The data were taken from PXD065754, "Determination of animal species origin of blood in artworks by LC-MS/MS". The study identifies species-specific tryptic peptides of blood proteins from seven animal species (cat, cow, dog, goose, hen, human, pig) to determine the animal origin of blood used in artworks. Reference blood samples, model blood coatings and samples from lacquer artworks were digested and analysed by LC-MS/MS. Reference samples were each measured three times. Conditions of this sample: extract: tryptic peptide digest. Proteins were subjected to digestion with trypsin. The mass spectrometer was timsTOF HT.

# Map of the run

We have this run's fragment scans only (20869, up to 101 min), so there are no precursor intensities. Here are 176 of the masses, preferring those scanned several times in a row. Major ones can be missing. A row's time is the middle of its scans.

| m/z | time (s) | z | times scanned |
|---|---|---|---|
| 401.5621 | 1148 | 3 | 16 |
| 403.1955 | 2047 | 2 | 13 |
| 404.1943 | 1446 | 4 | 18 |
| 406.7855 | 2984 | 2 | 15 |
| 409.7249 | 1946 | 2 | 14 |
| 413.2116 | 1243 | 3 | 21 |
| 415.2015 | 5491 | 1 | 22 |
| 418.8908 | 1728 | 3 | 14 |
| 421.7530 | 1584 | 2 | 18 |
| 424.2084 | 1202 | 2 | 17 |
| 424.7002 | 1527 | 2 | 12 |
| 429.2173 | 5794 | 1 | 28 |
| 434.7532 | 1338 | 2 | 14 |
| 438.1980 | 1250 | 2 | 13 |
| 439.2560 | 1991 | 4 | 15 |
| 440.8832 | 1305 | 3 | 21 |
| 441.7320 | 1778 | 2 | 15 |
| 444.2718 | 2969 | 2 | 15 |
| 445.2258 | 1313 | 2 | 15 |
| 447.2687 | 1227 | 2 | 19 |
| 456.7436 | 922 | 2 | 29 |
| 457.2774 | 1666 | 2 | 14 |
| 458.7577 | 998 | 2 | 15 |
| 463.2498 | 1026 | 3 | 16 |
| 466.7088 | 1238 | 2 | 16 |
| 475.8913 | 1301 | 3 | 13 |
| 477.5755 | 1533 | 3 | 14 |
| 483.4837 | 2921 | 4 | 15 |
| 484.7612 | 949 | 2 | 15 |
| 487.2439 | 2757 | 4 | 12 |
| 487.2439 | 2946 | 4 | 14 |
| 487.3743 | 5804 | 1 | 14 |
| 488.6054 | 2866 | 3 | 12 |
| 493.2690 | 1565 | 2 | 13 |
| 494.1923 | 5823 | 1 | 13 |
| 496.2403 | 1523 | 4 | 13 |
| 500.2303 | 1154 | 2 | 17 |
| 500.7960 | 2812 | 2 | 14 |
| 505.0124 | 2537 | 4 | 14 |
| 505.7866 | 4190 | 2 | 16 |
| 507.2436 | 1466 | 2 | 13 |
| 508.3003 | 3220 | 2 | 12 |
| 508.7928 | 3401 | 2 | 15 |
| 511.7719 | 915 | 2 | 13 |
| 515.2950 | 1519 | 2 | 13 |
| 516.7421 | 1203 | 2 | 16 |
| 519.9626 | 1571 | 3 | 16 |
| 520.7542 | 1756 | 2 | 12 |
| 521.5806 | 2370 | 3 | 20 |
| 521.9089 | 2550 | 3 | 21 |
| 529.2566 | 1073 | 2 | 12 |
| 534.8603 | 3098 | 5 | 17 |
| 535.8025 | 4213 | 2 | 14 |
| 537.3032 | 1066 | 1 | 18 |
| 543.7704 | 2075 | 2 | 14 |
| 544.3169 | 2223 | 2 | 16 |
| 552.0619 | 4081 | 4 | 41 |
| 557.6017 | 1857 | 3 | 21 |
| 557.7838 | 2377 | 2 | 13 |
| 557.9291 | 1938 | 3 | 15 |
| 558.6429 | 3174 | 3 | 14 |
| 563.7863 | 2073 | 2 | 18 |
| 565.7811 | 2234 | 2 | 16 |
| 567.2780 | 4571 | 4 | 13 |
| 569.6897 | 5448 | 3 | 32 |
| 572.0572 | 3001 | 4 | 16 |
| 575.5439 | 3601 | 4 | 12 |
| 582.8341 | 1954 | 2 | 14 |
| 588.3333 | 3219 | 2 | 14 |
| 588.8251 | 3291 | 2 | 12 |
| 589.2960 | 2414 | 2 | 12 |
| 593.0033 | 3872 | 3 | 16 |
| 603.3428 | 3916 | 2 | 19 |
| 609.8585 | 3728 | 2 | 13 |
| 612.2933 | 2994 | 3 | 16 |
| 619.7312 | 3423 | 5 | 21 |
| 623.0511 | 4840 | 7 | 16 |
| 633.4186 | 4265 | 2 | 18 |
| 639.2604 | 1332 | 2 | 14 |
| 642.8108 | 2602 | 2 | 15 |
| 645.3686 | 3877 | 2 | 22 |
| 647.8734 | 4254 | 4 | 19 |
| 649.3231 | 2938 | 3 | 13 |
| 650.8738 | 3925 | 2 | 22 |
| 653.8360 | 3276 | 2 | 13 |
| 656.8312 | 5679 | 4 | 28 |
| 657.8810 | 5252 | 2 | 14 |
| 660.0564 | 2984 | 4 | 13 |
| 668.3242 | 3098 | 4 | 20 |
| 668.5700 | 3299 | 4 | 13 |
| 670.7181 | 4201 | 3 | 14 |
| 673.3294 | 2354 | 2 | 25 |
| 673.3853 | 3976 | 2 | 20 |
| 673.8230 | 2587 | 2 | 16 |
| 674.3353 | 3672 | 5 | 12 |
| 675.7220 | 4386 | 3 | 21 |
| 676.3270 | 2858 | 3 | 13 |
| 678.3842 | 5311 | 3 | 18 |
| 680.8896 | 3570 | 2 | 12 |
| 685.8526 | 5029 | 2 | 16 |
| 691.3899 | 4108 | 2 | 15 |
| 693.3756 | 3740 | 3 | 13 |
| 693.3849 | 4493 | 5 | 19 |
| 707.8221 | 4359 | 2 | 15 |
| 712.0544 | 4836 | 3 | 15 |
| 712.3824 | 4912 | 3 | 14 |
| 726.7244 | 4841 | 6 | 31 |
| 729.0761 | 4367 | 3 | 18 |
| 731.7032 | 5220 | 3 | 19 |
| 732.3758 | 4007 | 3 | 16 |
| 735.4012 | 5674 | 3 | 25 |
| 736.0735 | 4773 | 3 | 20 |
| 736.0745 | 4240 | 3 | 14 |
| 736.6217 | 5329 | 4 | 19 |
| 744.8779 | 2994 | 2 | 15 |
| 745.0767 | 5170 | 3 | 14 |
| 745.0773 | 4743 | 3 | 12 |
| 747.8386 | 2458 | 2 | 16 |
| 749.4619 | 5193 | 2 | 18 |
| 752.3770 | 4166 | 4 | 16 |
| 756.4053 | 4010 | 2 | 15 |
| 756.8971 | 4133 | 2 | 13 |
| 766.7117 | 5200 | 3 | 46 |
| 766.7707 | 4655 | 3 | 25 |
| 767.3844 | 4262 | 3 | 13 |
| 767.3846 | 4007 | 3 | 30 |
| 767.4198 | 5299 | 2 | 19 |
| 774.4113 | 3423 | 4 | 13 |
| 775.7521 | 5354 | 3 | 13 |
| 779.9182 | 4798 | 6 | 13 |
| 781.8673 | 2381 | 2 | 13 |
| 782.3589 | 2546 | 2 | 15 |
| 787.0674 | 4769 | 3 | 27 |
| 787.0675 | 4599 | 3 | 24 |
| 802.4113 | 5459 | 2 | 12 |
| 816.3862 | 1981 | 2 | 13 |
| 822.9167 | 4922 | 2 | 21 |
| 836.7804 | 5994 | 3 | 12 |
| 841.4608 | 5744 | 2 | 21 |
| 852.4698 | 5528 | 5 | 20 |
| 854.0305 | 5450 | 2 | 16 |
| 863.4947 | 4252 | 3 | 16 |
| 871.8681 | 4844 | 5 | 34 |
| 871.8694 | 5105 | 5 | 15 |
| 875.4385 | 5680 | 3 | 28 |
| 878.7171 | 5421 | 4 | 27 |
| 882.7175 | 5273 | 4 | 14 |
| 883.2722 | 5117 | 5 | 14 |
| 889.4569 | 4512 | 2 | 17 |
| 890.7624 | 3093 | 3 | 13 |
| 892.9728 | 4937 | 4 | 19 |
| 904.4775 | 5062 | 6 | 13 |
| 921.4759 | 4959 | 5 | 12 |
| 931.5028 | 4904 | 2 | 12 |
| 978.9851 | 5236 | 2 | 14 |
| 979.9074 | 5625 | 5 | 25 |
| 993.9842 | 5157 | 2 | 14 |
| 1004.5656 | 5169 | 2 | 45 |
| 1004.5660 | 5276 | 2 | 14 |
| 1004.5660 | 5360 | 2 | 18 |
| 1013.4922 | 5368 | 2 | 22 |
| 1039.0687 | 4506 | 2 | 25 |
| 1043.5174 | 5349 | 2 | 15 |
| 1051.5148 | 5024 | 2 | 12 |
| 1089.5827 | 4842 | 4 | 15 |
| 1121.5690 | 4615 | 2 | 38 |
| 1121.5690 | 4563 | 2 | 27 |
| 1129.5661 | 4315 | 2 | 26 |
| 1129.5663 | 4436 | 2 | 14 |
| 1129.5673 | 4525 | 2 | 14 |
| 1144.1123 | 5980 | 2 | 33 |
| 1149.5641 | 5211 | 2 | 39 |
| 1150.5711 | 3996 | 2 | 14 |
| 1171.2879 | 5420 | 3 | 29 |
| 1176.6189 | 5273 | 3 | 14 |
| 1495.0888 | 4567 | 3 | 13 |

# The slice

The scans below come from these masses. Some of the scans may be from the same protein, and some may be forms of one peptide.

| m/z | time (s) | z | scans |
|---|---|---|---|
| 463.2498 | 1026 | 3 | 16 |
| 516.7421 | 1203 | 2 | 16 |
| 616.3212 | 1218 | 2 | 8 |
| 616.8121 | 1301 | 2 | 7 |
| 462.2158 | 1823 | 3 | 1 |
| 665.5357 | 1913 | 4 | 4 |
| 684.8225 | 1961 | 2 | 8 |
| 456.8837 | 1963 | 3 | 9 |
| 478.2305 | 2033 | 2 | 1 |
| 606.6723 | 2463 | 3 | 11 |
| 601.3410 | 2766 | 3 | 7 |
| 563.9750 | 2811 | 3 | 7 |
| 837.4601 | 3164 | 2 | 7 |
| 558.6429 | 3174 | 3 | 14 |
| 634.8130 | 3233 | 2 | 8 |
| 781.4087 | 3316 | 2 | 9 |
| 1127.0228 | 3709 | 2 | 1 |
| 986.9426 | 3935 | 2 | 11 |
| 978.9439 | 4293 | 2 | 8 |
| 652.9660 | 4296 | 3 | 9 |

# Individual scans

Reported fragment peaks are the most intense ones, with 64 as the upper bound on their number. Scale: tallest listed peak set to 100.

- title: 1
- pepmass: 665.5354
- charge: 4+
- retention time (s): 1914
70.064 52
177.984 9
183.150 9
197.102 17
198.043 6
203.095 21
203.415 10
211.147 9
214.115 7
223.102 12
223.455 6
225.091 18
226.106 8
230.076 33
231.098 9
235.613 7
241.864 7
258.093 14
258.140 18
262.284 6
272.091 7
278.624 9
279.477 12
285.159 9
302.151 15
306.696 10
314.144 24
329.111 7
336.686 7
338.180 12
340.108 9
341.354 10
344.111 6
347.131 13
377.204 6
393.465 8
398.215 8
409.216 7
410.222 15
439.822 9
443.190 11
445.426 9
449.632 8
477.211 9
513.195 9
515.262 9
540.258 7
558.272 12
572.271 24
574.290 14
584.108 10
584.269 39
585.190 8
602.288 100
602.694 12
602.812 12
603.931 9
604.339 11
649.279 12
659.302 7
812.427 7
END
Assignments: [(70.064, "imm(P)"), (338.180, "y2"), (409.216, "y3"), (515.262, "b4"), (574.290, "a5"), (584.269, "b5-H2O"), (602.288, "b5"), (659.302, "y5"), (812.427, "b7")]
Sequences that fit: {"RQETSPINDNVSHC[Carbamidomethyl]C[Carbamidomethyl]SDSYAYR": "90%"}
Protein: Albumin (LOC106041911, A0A8B9E9I6)

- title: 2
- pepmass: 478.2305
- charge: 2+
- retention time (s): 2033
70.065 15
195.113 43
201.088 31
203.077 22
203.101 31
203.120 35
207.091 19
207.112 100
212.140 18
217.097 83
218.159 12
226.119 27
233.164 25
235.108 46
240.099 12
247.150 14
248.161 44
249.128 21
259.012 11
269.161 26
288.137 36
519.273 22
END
Assignments: [(207.112, "a2"), (217.097, "b2-H2O"), (235.108, "b2"), (248.161, "y2"), (288.137, "b3-H2O"), (519.273, "y5")]
Sequences that fit: {"FSAMGVDTK": "60%"}
Protein: Albumin (LOC106041911, A0A8B9E9I6), if the peptide is right

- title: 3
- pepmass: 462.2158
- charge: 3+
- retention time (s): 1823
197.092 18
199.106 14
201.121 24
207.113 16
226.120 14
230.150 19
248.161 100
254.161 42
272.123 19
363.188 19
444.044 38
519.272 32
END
Assignments: [(230.150, "y2-H2O"), (248.161, "y2"), (254.161, "b2"), (272.123, "int(GVD)"), (363.188, "y3"), (519.272, "y5")]
Sequences that fit: {"RPC[Carbamidomethyl]FSAM[Oxidation]GVDTK": "70%"}
Protein: Albumin (LOC106041911, A0A8B9E9I6), if the peptide is right

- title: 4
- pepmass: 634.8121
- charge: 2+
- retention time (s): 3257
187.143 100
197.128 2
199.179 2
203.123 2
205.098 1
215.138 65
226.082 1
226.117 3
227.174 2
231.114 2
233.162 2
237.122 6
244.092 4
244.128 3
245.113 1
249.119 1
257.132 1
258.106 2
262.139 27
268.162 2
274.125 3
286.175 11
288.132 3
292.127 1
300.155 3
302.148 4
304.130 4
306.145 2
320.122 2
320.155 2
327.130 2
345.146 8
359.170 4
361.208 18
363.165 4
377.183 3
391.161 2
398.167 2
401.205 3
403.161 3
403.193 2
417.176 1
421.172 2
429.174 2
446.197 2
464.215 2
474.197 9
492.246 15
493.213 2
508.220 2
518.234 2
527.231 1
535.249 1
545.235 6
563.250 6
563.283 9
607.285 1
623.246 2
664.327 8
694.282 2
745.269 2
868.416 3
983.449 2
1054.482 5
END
Assignments: [(187.143, "a2"), (197.128, "b2-H2O"), (205.098, "int(GF)"), (215.138, "b2"), (231.114, "int(MV)"), (244.092, "int(ADG)"), (244.128, "y2-H2O"), (245.113, "y2-NH3"), (262.139, "y2"), (268.162, "b3-H2O"), (286.175, "b3"), (288.132, "int(GFT-H2O)"), (300.155, "int(IAD)"), (304.130, "int(TAM)"), (306.145, "int(GFT)"), (320.122, "int(DGF)"), (361.208, "y3"), (377.183, "int(GFTA)"), (391.161, "int(ADGF)"), (401.205, "b4"), (417.176, "int(AMVD)"), (421.172, "int(DGFT)"), (492.246, "y4"), (563.283, "y5"), (664.327, "y6"), (868.416, "y8"), (983.449, "y9"), (1054.482, "y10")]
Sequences that fit: {"TIADGFTAMVDK": "99%"}
Protein: Albumin (LOC106041911, A0A8B9E9I6)

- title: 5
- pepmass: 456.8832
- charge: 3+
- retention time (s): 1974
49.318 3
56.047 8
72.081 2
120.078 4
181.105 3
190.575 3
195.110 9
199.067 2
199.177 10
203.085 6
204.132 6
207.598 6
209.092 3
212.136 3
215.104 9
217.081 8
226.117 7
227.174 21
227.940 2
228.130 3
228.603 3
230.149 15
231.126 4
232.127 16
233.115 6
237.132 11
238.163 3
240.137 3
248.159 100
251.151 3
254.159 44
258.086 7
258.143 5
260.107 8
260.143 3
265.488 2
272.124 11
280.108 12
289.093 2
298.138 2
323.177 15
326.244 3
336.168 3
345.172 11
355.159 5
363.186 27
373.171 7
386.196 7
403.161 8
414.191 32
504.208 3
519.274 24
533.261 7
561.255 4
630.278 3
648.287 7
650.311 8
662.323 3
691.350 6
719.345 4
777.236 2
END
Assignments: [(72.081, "imm(V)"), (120.078, "imm(F)"), (203.085, "int(AM)"), (207.598, "b3++"), (217.081, "int(DT)"), (230.149, "y2-H2O"), (237.132, "b2-NH3"), (248.159, "y2"), (254.159, "b2"), (260.107, "int(AMG)"), (260.143, "y5++"), (272.124, "b4-H2O++"), (345.172, "y3-H2O"), (363.186, "y3"), (373.171, "int(GVDT)"), (386.196, "a3"), (403.161, "int(MGVD)"), (414.191, "b3"), (519.274, "y5"), (533.261, "a4"), (561.255, "b4"), (630.278, "b5-H2O"), (648.287, "b5"), (650.311, "y6")]
Sequences that fit: {"RPC[Carbamidomethyl]FSAMGVDTK": "99%"}
Protein: Albumin (LOC106041911, A0A8B9E9I6)

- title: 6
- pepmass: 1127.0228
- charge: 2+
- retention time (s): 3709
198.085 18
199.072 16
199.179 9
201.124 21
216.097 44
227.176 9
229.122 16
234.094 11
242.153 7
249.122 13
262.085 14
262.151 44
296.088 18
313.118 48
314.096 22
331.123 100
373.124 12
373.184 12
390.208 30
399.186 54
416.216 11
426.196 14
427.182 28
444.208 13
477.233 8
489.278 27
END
Assignments: [(198.085, "b2-H2O"), (199.072, "b2-NH3"), (199.179, "int(LI-CO)"), (216.097, "b2"), (227.176, "int(LI)"), (262.085, "int(TC[Carbamidomethyl])"), (262.151, "y2"), (313.118, "b3-H2O"), (314.096, "b3-NH3"), (331.123, "b3"), (373.184, "y3-NH3"), (390.208, "y3"), (416.216, "a4"), (426.196, "b4-H2O"), (427.182, "b4-NH3"), (444.208, "b4"), (489.278, "y4")]
Sequences that fit: {"QSDIETC[Carbamidomethyl]FGEEGANLIVQSR": "90%"}
Protein: Albumin (LOC106041911, A0A8B9E9I6)

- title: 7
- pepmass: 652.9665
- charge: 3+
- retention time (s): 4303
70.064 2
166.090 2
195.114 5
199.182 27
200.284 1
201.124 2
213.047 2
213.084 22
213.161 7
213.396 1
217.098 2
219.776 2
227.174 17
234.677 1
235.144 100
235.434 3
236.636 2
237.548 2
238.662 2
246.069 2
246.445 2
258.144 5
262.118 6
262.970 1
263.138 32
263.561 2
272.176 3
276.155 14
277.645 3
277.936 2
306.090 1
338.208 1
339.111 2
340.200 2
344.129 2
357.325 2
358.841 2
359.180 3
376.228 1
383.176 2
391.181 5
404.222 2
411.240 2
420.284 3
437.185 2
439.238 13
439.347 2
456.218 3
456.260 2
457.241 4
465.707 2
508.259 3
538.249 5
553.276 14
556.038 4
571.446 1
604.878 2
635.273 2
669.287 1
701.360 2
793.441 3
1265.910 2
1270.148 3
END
Assignments: [(70.064, "imm(P)"), (195.114, "int(PP)"), (213.084, "int(PD)"), (235.144, "a2"), (258.144, "y2-H2O"), (262.118, "int(FN)"), (263.138, "b2"), (276.155, "y2"), (344.129, "int(PDM)"), (391.181, "y3"), (457.241, "b4"), (465.707, "y7++"), (538.249, "y4"), (553.276, "int(PPPFN)"), (701.360, "b6")]
Sequences that fit: {"YVPPPFNPDMFNFDEK": "90%"}
Protein: Albumin (LOC106041911, A0A8B9E9I6)

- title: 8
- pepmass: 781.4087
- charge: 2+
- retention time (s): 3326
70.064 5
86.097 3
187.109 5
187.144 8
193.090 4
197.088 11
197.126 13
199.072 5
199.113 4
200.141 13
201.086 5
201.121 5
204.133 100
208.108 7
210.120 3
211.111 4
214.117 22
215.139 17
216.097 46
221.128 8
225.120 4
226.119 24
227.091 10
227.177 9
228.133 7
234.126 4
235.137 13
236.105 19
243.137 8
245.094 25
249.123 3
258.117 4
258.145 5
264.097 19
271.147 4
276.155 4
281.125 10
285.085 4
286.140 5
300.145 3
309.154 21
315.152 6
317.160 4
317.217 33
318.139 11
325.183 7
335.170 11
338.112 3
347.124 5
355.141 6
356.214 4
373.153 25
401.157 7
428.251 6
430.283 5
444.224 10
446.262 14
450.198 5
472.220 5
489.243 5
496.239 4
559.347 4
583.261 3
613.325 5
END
Assignments: [(70.064, "imm(P)"), (86.097, "imm(L/I)"), (187.109, "y2-NH3"), (204.133, "y2"), (245.094, "b2"), (309.154, "b3-CH4SO"), (317.217, "y3"), (325.183, "int(PQV)"), (355.141, "b3-H2O"), (356.214, "int(LLE)"), (373.153, "b3"), (428.251, "y4-H2O"), (444.224, "a4"), (446.262, "y4"), (472.220, "b4"), (559.347, "y5")]
Sequences that fit: {"M[Oxidation]PQVSTETLLEIGK": "99%"}
Protein: Albumin (LOC106041911, A0A8B9E9I6)

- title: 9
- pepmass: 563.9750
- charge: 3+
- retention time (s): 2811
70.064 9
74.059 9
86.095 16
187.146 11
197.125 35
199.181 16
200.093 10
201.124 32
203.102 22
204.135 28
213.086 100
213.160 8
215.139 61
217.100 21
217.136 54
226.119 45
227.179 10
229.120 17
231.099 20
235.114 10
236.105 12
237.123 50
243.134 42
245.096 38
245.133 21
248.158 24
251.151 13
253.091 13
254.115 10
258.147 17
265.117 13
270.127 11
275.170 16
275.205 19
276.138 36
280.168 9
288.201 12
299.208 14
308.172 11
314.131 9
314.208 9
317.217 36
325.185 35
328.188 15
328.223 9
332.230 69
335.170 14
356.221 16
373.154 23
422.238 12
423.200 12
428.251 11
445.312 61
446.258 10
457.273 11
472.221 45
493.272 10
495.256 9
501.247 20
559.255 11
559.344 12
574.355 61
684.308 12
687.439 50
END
Relative to scan 8, this peptide measures about 128.10 Da heavier. Recurring here: that scan's b2, b3 and b4. Shifted by that mass: that scan's y2 to 332.230 (y3 here), y3 to 445.312 (y4 here), y4 to 574.355 (y5 here), y5 to 687.439 (y6 here).
Assignments: [(70.064, "imm(P)"), (74.059, "y1++"), (86.095, "imm(L/I)"), (217.100, "a2"), (245.096, "b2"), (275.205, "y2"), (299.208, "int(IGK)"), (325.185, "int(PQV)"), (328.223, "int(TLL)"), (332.230, "y3"), (356.221, "int(LLE)"), (373.154, "b3"), (428.251, "int(EIGK)"), (445.312, "y4"), (472.221, "b4"), (495.256, "b5-CH4SO"), (559.255, "b5"), (574.355, "y5"), (687.439, "y6")]
Sequences that fit: {"M[Oxidation]PQVSTETLLEIGKK": "98%"}
Protein: Albumin (LOC106041911, A0A8B9E9I6)

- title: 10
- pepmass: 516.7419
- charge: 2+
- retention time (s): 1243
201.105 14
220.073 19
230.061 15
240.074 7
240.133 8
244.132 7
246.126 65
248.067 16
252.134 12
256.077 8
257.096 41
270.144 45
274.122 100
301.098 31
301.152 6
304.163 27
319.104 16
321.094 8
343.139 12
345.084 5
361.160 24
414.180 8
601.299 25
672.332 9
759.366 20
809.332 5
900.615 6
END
Assignments: [(240.133, "int(APA)"), (246.126, "a2"), (274.122, "b2"), (301.152, "y5++"), (304.163, "y2"), (361.160, "b3"), (414.180, "b4-H2O"), (601.299, "y5"), (672.332, "y6"), (759.366, "y7")]
Sequences that fit: {"LC[Carbamidomethyl]SAPAEER": "99%"}
Protein: Albumin (LOC106041911, A0A8B9E9I6)

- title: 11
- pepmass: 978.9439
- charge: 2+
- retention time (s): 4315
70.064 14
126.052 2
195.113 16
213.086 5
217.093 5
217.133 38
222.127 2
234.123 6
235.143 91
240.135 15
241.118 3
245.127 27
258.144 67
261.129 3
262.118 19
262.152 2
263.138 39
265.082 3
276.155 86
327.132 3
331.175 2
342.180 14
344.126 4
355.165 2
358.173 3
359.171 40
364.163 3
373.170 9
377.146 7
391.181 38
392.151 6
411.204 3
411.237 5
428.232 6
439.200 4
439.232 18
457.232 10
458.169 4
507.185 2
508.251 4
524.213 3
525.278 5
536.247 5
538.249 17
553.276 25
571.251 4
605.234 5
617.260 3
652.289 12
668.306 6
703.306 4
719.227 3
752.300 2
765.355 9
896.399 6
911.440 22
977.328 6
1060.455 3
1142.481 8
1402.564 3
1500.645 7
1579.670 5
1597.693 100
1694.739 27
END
The same neutral mass as scan 7, at another charge and at about the same time. Recurring here: scan 7's b2, y2, y3 and y4.
Assignments: [(70.064, "imm(P)"), (195.113, "int(PP)"), (213.086, "int(PD)"), (234.123, "int(FN-CO)"), (235.143, "a2"), (245.127, "b2-H2O"), (258.144, "y2-H2O"), (262.118, "int(FN)"), (263.138, "b2"), (276.155, "y2"), (327.132, "int(NPD)"), (342.180, "b3-H2O"), (344.126, "int(PDM)"), (359.171, "int(PFN)"), (373.170, "y3-H2O"), (377.146, "int(NFD)"), (391.181, "y3"), (439.232, "b4-H2O"), (458.169, "int(NPDM)"), (524.213, "int(FNFD)"), (538.249, "y4"), (553.276, "int(PPPFN)"), (571.251, "int(PFNPD)"), (605.234, "int(PDMFN)"), (652.289, "y5"), (668.306, "int(PPFNPD)"), (752.300, "int(PDMFNF)"), (1142.481, "y9"), (1500.645, "y12"), (1579.670, "y13-H2O"), (1597.693, "y13"), (1694.739, "y14")]
Sequences that fit: {"YVPPPFNPDMFNFDEK": "99%"}
Protein: Albumin (LOC106041911, A0A8B9E9I6)

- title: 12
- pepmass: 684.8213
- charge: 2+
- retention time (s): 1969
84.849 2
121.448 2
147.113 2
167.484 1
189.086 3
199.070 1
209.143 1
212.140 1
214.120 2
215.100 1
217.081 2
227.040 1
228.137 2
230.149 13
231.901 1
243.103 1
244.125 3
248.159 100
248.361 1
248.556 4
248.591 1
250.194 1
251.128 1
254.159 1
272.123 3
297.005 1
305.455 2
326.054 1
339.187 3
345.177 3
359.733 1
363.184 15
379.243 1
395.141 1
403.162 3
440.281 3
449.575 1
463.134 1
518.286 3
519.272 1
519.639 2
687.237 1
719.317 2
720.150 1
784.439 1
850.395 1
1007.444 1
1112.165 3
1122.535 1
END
The same neutral mass as scan 5, at another charge and at about the same time. Shared peaks include scan 5's b2, y2, y3 and y5.
Assignments: [(147.113, "y1"), (189.086, "int(DT-CO)"), (199.070, "int(DT-H2O)"), (215.100, "int(VD)"), (217.081, "int(DT)"), (230.149, "y2-H2O"), (248.159, "y2"), (254.159, "b2"), (272.123, "int(GVD)"), (345.177, "y3-H2O"), (363.184, "y3"), (403.162, "int(MGVD)"), (519.272, "y5"), (719.317, "b6")]
Sequences that fit: {"RPC[Carbamidomethyl]FSAMGVDTK": "99%"}
Protein: Albumin (LOC106041911, A0A8B9E9I6)

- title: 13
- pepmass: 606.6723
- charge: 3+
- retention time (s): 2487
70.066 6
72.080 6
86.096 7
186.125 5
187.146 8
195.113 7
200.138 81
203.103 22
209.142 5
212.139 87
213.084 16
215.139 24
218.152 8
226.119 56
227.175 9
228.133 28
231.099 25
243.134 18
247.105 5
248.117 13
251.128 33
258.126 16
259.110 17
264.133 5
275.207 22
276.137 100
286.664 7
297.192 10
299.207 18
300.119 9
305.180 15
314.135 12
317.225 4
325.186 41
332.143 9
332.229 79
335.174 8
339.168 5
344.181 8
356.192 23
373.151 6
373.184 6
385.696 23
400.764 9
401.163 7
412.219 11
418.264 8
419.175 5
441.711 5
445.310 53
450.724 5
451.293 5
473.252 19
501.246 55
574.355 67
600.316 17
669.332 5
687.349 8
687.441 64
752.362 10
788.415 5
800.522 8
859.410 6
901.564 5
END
Against scan 9, the neutral mass is about 128.09 Da heavier. Shared peaks include scan 9's y2, y3, y4, y5 and y6. Shifted by that mass: scan 9's b2 to 373.184 (b3 here), b3 to 501.246 (b4 here), b4 to 600.316 (b5 here), b5 to 687.349 (b6 here).
Assignments: [(70.066, "imm(P)"), (72.080, "imm(V)"), (86.096, "imm(L/I)"), (186.125, "int(GK)"), (200.138, "int(QV-CO)"), (203.103, "int(TE-CO)"), (212.139, "b2-CH4SO"), (213.084, "int(TE-H2O)"), (215.139, "int(TL)"), (226.119, "int(PQ)"), (227.175, "int(LL)"), (228.133, "int(QV)"), (231.099, "int(TE)"), (243.134, "int(LE)"), (251.128, "b4++"), (258.126, "b2-H2O"), (259.110, "b2-NH3"), (275.207, "y2"), (276.137, "b2"), (299.207, "int(IGK)"), (314.135, "int(TET-H2O)"), (325.186, "int(PQV)"), (332.143, "int(TET)"), (332.229, "y3"), (335.174, "b6-H2O++"), (344.181, "b6++"), (373.151, "int(M[Oxidation]PQ)"), (373.184, "b3"), (385.696, "b7-H2O++"), (400.764, "y7++"), (412.219, "int(PQVS)"), (419.175, "int(STET)"), (445.310, "y4"), (451.293, "y8++"), (473.252, "a4"), (501.246, "b4"), (574.355, "y5"), (600.316, "b5"), (669.332, "b6-H2O"), (687.349, "b6"), (687.441, "y6"), (800.522, "y7"), (901.564, "y8")]
Sequences that fit: {"KM[Oxidation]PQVSTETLLEIGKK": "99%"}
Protein: Albumin (LOC106041911, A0A8B9E9I6)

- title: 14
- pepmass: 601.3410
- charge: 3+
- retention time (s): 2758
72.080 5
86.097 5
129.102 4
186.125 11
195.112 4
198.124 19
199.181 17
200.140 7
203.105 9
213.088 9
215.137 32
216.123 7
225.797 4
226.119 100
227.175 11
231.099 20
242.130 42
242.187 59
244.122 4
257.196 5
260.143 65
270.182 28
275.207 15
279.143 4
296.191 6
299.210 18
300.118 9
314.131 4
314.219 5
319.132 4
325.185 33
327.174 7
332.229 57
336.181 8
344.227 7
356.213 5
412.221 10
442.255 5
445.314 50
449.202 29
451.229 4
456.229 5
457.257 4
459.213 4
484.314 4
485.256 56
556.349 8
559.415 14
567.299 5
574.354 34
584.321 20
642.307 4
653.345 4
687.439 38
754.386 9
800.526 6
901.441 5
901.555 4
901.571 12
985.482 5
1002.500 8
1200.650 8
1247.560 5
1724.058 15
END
Relative to scan 13, this peptide measures about 15.99 Da lighter. Shared peaks include that scan's y2, y3, y4, y5, y6, y7 and y8. Moved by the same mass, divided by the ion's charge: scan 13's b2 to 260.143, b4 to 485.256, b5 to 584.321, b6++ to 336.181.
Assignments: [(72.080, "imm(V)"), (86.097, "imm(L/I)"), (129.102, "y1-H2O"), (186.125, "int(GK)"), (198.124, "int(PQ-CO)"), (199.181, "int(LL-CO)"), (213.088, "int(TE-H2O)"), (215.137, "int(TL)"), (226.119, "int(PQ)"), (227.175, "int(LL)"), (231.099, "int(TE)"), (242.130, "b2-H2O"), (257.196, "y2-H2O"), (260.143, "b2"), (275.207, "y2"), (299.210, "int(IGK)"), (314.219, "y3-H2O"), (325.185, "int(PQV)"), (327.174, "b6-H2O++"), (332.229, "y3"), (336.181, "b6++"), (344.227, "y6++"), (412.221, "int(PQVS)"), (445.314, "y4"), (451.229, "b8++"), (456.229, "int(MPQV)"), (457.257, "a4"), (485.256, "b4"), (556.349, "y5-H2O"), (567.299, "b5-NH3"), (574.354, "y5"), (584.321, "b5"), (642.307, "int(PQVSTE)"), (653.345, "b6-H2O"), (687.439, "y6"), (754.386, "b7-H2O"), (800.526, "y7"), (901.441, "b8"), (901.571, "y8"), (1002.500, "b9")]
Sequences that fit: {"KMPQVSTETLLEIGKK": "99%"}
Protein: Albumin (LOC106041911, A0A8B9E9I6)

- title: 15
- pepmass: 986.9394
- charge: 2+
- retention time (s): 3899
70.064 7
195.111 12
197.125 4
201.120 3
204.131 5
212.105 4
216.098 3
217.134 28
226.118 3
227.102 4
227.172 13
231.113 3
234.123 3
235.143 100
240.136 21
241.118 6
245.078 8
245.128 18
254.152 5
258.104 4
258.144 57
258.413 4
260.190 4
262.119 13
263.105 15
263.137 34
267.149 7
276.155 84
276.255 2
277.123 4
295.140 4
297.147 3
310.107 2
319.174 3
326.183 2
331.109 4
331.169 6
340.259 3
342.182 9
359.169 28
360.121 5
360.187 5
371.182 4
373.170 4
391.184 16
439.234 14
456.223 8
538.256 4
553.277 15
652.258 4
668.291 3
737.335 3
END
Assignments: -
Sequences that fit: unidentified

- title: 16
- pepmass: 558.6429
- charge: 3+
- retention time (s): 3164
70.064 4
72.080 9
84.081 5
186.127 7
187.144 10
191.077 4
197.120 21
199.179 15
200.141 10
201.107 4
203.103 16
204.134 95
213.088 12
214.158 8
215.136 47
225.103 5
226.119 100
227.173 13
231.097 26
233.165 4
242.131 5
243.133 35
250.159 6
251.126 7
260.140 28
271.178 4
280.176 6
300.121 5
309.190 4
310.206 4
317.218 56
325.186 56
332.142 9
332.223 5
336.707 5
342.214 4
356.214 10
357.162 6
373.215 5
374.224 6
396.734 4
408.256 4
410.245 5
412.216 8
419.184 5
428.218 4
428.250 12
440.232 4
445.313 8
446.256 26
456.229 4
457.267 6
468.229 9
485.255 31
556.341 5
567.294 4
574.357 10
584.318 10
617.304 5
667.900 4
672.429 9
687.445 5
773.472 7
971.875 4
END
Against scan 14, this peptide measures about 128.09 Da lighter. Recurring here: scan 14's b2, b4 and b5. Moved by the same mass, divided by the ion's charge: scan 14's y3 to 204.134 (y2 here), y4 to 317.218 (y3 here), y5 to 446.256 (y4 here), y6++ to 280.176 (y5++ here), y7 to 672.429 (y6 here).
Assignments: [(70.064, "imm(P)"), (72.080, "imm(V)"), (84.081, "imm(K-NH3)"), (204.134, "y2"), (242.131, "b2-H2O"), (243.133, "b4++"), (260.140, "b2"), (280.176, "y5++"), (317.218, "y3"), (325.186, "int(PQV)"), (332.142, "int(TET)"), (412.216, "int(PQVS)"), (428.250, "y4-H2O"), (446.256, "y4"), (456.229, "int(MPQV)"), (457.267, "int(ETLL)"), (468.229, "b4-NH3"), (485.255, "b4"), (567.294, "b5-NH3"), (584.318, "b5"), (672.429, "y6"), (773.472, "y7")]
Sequences that fit: {"KMPQVSTETLLEIGK": "99%"}
Protein: Albumin (LOC106041911, A0A8B9E9I6)

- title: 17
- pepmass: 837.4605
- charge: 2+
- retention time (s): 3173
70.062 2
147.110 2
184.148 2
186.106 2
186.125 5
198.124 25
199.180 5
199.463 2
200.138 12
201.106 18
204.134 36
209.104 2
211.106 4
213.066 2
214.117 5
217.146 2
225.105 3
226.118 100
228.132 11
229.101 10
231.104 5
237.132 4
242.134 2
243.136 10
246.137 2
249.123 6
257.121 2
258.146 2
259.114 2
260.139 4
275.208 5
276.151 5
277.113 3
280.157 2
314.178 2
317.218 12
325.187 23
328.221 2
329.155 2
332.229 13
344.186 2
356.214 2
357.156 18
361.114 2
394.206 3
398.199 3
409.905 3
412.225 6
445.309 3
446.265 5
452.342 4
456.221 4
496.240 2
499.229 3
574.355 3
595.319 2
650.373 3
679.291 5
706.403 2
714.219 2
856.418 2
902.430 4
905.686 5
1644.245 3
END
Against scan 9, the neutral mass is about 16.00 Da lighter. Recurring here: scan 9's y2, y3, y4 and y5. Shifted by that mass: scan 9's b2 to 229.101, b3 to 357.156, b4 to 456.221.
Assignments: [(147.110, "y1"), (201.106, "a2"), (229.101, "b2"), (275.208, "y2"), (332.229, "y3"), (357.156, "b3"), (445.309, "y4"), (456.221, "b4"), (574.355, "y5"), (650.373, "y12-H2O++")]
Sequences that fit: {"MPQVSTETLLEIGKK": "99%"}
Protein: Albumin (LOC106041911, A0A8B9E9I6)

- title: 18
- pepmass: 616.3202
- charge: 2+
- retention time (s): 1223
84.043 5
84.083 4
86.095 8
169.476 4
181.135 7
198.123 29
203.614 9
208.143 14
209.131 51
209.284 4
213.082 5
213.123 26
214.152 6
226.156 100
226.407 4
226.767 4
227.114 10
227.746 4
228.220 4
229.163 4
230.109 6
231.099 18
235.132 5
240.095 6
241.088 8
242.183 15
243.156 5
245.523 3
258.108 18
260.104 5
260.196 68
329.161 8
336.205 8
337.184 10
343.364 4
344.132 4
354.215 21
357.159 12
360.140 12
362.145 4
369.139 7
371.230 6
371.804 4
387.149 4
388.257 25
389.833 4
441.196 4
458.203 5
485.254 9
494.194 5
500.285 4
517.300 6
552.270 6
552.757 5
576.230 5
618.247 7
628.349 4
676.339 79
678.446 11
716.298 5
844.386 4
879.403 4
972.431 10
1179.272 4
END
Assignments: [(84.043, "imm(E-H2O)"), (86.095, "imm(L/I)"), (208.143, "b2-H2O"), (209.131, "b2-NH3"), (226.156, "b2"), (231.099, "int(TE)"), (240.095, "int(EQ-H2O)"), (258.108, "int(EQ)"), (260.104, "int(QM)"), (260.196, "y2"), (336.205, "b3-H2O"), (337.184, "b3-NH3"), (354.215, "b3"), (357.159, "int(PQM)"), (360.140, "int(TEE)"), (369.139, "int(EEQ-H2O)"), (371.230, "y3-NH3"), (387.149, "int(EEQ)"), (388.257, "y3"), (458.203, "int(PQMT)"), (485.254, "b4"), (517.300, "y4"), (552.270, "y9++"), (844.386, "b7"), (972.431, "b8")]
Sequences that fit: {"KPQMTEEQIK": "99%"}
Protein: Albumin (LOC106041911, A0A8B9E9I6)

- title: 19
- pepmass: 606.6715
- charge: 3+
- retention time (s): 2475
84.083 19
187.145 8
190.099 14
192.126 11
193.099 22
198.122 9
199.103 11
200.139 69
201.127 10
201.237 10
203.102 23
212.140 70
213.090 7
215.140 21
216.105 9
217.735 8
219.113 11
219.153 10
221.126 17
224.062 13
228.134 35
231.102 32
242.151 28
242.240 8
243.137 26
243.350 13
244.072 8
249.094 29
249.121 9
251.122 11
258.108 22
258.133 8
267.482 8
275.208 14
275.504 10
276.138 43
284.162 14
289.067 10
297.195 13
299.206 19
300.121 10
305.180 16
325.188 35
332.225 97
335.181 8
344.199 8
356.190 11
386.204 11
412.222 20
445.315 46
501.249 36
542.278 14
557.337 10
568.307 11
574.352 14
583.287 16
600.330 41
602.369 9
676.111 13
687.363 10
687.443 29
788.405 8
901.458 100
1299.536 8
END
The same precursor as scan 13 and at about the same time. Shared peaks include scan 13's b2, b4, y2, y3, y4, y5 and y6.
Assignments: [(212.140, "b2-CH4SO"), (275.208, "y2"), (276.138, "b2"), (299.206, "int(IGK)"), (325.188, "int(PQV)"), (332.225, "y3"), (412.222, "int(PQVS)"), (445.315, "y4"), (501.249, "b4"), (557.337, "y5-NH3"), (574.352, "y5"), (583.287, "b5-NH3"), (687.363, "b12++"), (687.443, "y6"), (788.405, "b7")]
Sequences that fit: {"KM[Oxidation]PQVSTETLLEIGKK": "99%"}
Protein: Albumin (LOC106041911, A0A8B9E9I6)

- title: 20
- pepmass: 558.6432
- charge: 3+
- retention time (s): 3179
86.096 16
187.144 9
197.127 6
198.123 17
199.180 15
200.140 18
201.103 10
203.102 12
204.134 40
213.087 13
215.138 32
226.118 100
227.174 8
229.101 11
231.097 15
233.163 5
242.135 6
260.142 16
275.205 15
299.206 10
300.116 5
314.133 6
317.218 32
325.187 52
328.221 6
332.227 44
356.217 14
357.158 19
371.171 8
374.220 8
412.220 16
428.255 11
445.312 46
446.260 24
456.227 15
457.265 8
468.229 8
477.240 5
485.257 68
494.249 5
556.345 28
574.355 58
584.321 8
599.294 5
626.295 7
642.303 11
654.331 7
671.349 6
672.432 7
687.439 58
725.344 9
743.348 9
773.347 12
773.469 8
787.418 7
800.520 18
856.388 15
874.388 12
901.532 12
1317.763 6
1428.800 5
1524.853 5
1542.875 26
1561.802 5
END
Same neutral mass as scan 17, at another charge and at about the same time. Recurring here: that scan's b2, b3, b4, y2, y3, y4 and y5.
Assignments: [(86.096, "imm(L/I)"), (201.103, "a2"), (229.101, "b2"), (275.205, "y2"), (299.206, "int(IGK)"), (325.187, "int(PQV)"), (328.221, "int(TLL)"), (332.227, "y3"), (356.217, "int(LLE)"), (357.158, "b3"), (412.220, "int(PQVS)"), (445.312, "y4"), (456.227, "b4"), (457.265, "int(ETLL)"), (556.345, "y5-H2O"), (574.355, "y5"), (626.295, "b6-H2O"), (642.303, "int(PQVSTE)"), (687.439, "y6"), (773.347, "b7"), (800.520, "y7"), (856.388, "b8-H2O"), (874.388, "b8"), (1317.763, "y12"), (1428.800, "y13-NH3"), (1524.853, "y14-H2O"), (1542.875, "y14")]
Sequences that fit: {"MPQVSTETLLEIGKK": "99%"}
Protein: Albumin (LOC106041911, A0A8B9E9I6)

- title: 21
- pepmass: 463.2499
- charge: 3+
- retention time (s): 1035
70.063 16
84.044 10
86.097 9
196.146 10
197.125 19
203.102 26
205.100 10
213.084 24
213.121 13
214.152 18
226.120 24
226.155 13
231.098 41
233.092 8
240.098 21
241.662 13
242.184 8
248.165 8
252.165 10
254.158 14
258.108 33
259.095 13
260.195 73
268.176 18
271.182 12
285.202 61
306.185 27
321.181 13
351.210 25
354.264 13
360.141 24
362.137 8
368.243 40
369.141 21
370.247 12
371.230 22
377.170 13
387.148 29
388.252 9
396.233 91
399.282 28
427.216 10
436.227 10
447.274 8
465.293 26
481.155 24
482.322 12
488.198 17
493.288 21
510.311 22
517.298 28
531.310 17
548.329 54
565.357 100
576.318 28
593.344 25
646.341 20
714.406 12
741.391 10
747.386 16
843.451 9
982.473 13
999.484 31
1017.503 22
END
Relative to scan 18, this peptide measures about 156.10 Da heavier. Recurring here: scan 18's y2, y3 and y4. Shifted by that mass: scan 18's b3 to 510.311 (b4 here).
Assignments: [(70.063, "imm(P)"), (84.044, "imm(E-H2O)"), (86.097, "imm(L/I)"), (242.184, "y2-H2O"), (260.195, "y2"), (268.176, "b2-NH3"), (285.202, "b2"), (321.181, "b5++"), (354.264, "a3"), (360.141, "int(TEE)"), (362.137, "int(MTE)"), (369.141, "int(EEQ-H2O)"), (370.247, "y3-H2O"), (371.230, "y3-NH3"), (387.148, "int(EEQ)"), (388.252, "y3"), (427.216, "b7-H2O++"), (436.227, "b7++"), (482.322, "a4"), (488.198, "int(TEEQ)"), (493.288, "b4-NH3"), (510.311, "b4"), (517.298, "y4"), (646.341, "y5"), (747.386, "y6"), (982.473, "b8-H2O")]
Sequences that fit: {"RKPQMTEEQIK": "99%"}
Protein: Albumin (LOC106041911, A0A8B9E9I6)

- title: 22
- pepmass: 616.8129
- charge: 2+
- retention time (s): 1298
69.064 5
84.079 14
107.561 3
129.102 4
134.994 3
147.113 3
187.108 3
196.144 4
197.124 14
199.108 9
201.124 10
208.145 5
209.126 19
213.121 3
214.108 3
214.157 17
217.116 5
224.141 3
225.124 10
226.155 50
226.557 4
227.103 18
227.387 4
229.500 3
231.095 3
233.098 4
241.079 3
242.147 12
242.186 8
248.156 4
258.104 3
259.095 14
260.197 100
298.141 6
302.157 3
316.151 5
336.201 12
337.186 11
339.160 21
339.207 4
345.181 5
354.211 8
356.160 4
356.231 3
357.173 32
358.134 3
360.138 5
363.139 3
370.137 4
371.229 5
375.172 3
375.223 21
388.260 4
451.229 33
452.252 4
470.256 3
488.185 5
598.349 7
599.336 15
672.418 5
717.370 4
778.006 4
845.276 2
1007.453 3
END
Assignments: -
Sequences that fit: no peptide assigned

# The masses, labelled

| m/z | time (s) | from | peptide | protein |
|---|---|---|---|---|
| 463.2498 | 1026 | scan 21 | RKPQMTEEQIK | Albumin (A0A8B9E9I6) |
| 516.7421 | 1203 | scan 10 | LC[Carbamidomethyl]SAPAEER | Albumin (A0A8B9E9I6) |
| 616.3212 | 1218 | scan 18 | KPQMTEEQIK | Albumin (A0A8B9E9I6) |
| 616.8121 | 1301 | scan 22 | no label | - |
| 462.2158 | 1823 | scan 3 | RPC[Carbamidomethyl]FSAM[Oxidation]GVDTK (uncertain) | Albumin (A0A8B9E9I6), if the peptide is right |
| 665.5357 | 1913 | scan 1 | RQETSPINDNVSHC[Carbamidomethyl]C[Carbamidomethyl]SDSYAYR | Albumin (A0A8B9E9I6) |
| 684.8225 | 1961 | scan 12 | RPC[Carbamidomethyl]FSAMGVDTK | Albumin (A0A8B9E9I6) |
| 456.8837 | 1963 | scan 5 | RPC[Carbamidomethyl]FSAMGVDTK | Albumin (A0A8B9E9I6) |
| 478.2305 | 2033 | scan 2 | FSAMGVDTK (uncertain) | Albumin (A0A8B9E9I6), if the peptide is right |
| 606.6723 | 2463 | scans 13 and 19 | KM[Oxidation]PQVSTETLLEIGKK | Albumin (A0A8B9E9I6) |
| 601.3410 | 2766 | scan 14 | KMPQVSTETLLEIGKK | Albumin (A0A8B9E9I6) |
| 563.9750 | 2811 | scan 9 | M[Oxidation]PQVSTETLLEIGKK | Albumin (A0A8B9E9I6) |
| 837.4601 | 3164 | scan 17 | MPQVSTETLLEIGKK | Albumin (A0A8B9E9I6) |
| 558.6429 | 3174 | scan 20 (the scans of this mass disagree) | MPQVSTETLLEIGKK | Albumin (A0A8B9E9I6) |
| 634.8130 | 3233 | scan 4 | TIADGFTAMVDK | Albumin (A0A8B9E9I6) |
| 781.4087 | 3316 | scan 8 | M[Oxidation]PQVSTETLLEIGK | Albumin (A0A8B9E9I6) |
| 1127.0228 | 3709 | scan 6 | QSDIETC[Carbamidomethyl]FGEEGANLIVQSR | Albumin (A0A8B9E9I6) |
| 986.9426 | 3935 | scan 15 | no label | - |
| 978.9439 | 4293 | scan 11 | YVPPPFNPDMFNFDEK | Albumin (A0A8B9E9I6) |
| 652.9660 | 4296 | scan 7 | YVPPPFNPDMFNFDEK | Albumin (A0A8B9E9I6) |

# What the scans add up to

- Scans 1, 4, 5, 6, 7, 8, 9, 10, 11, 12, 13, 14, 16, 17, 18, 19, 20 and 21: 12 peptides of Albumin (LOC106041911, A0A8B9E9I6). These scans cover residues 442-457, 491-549, 563-585 and 589-608 of its 615 residues. Scans 2 and 3 may belong here too.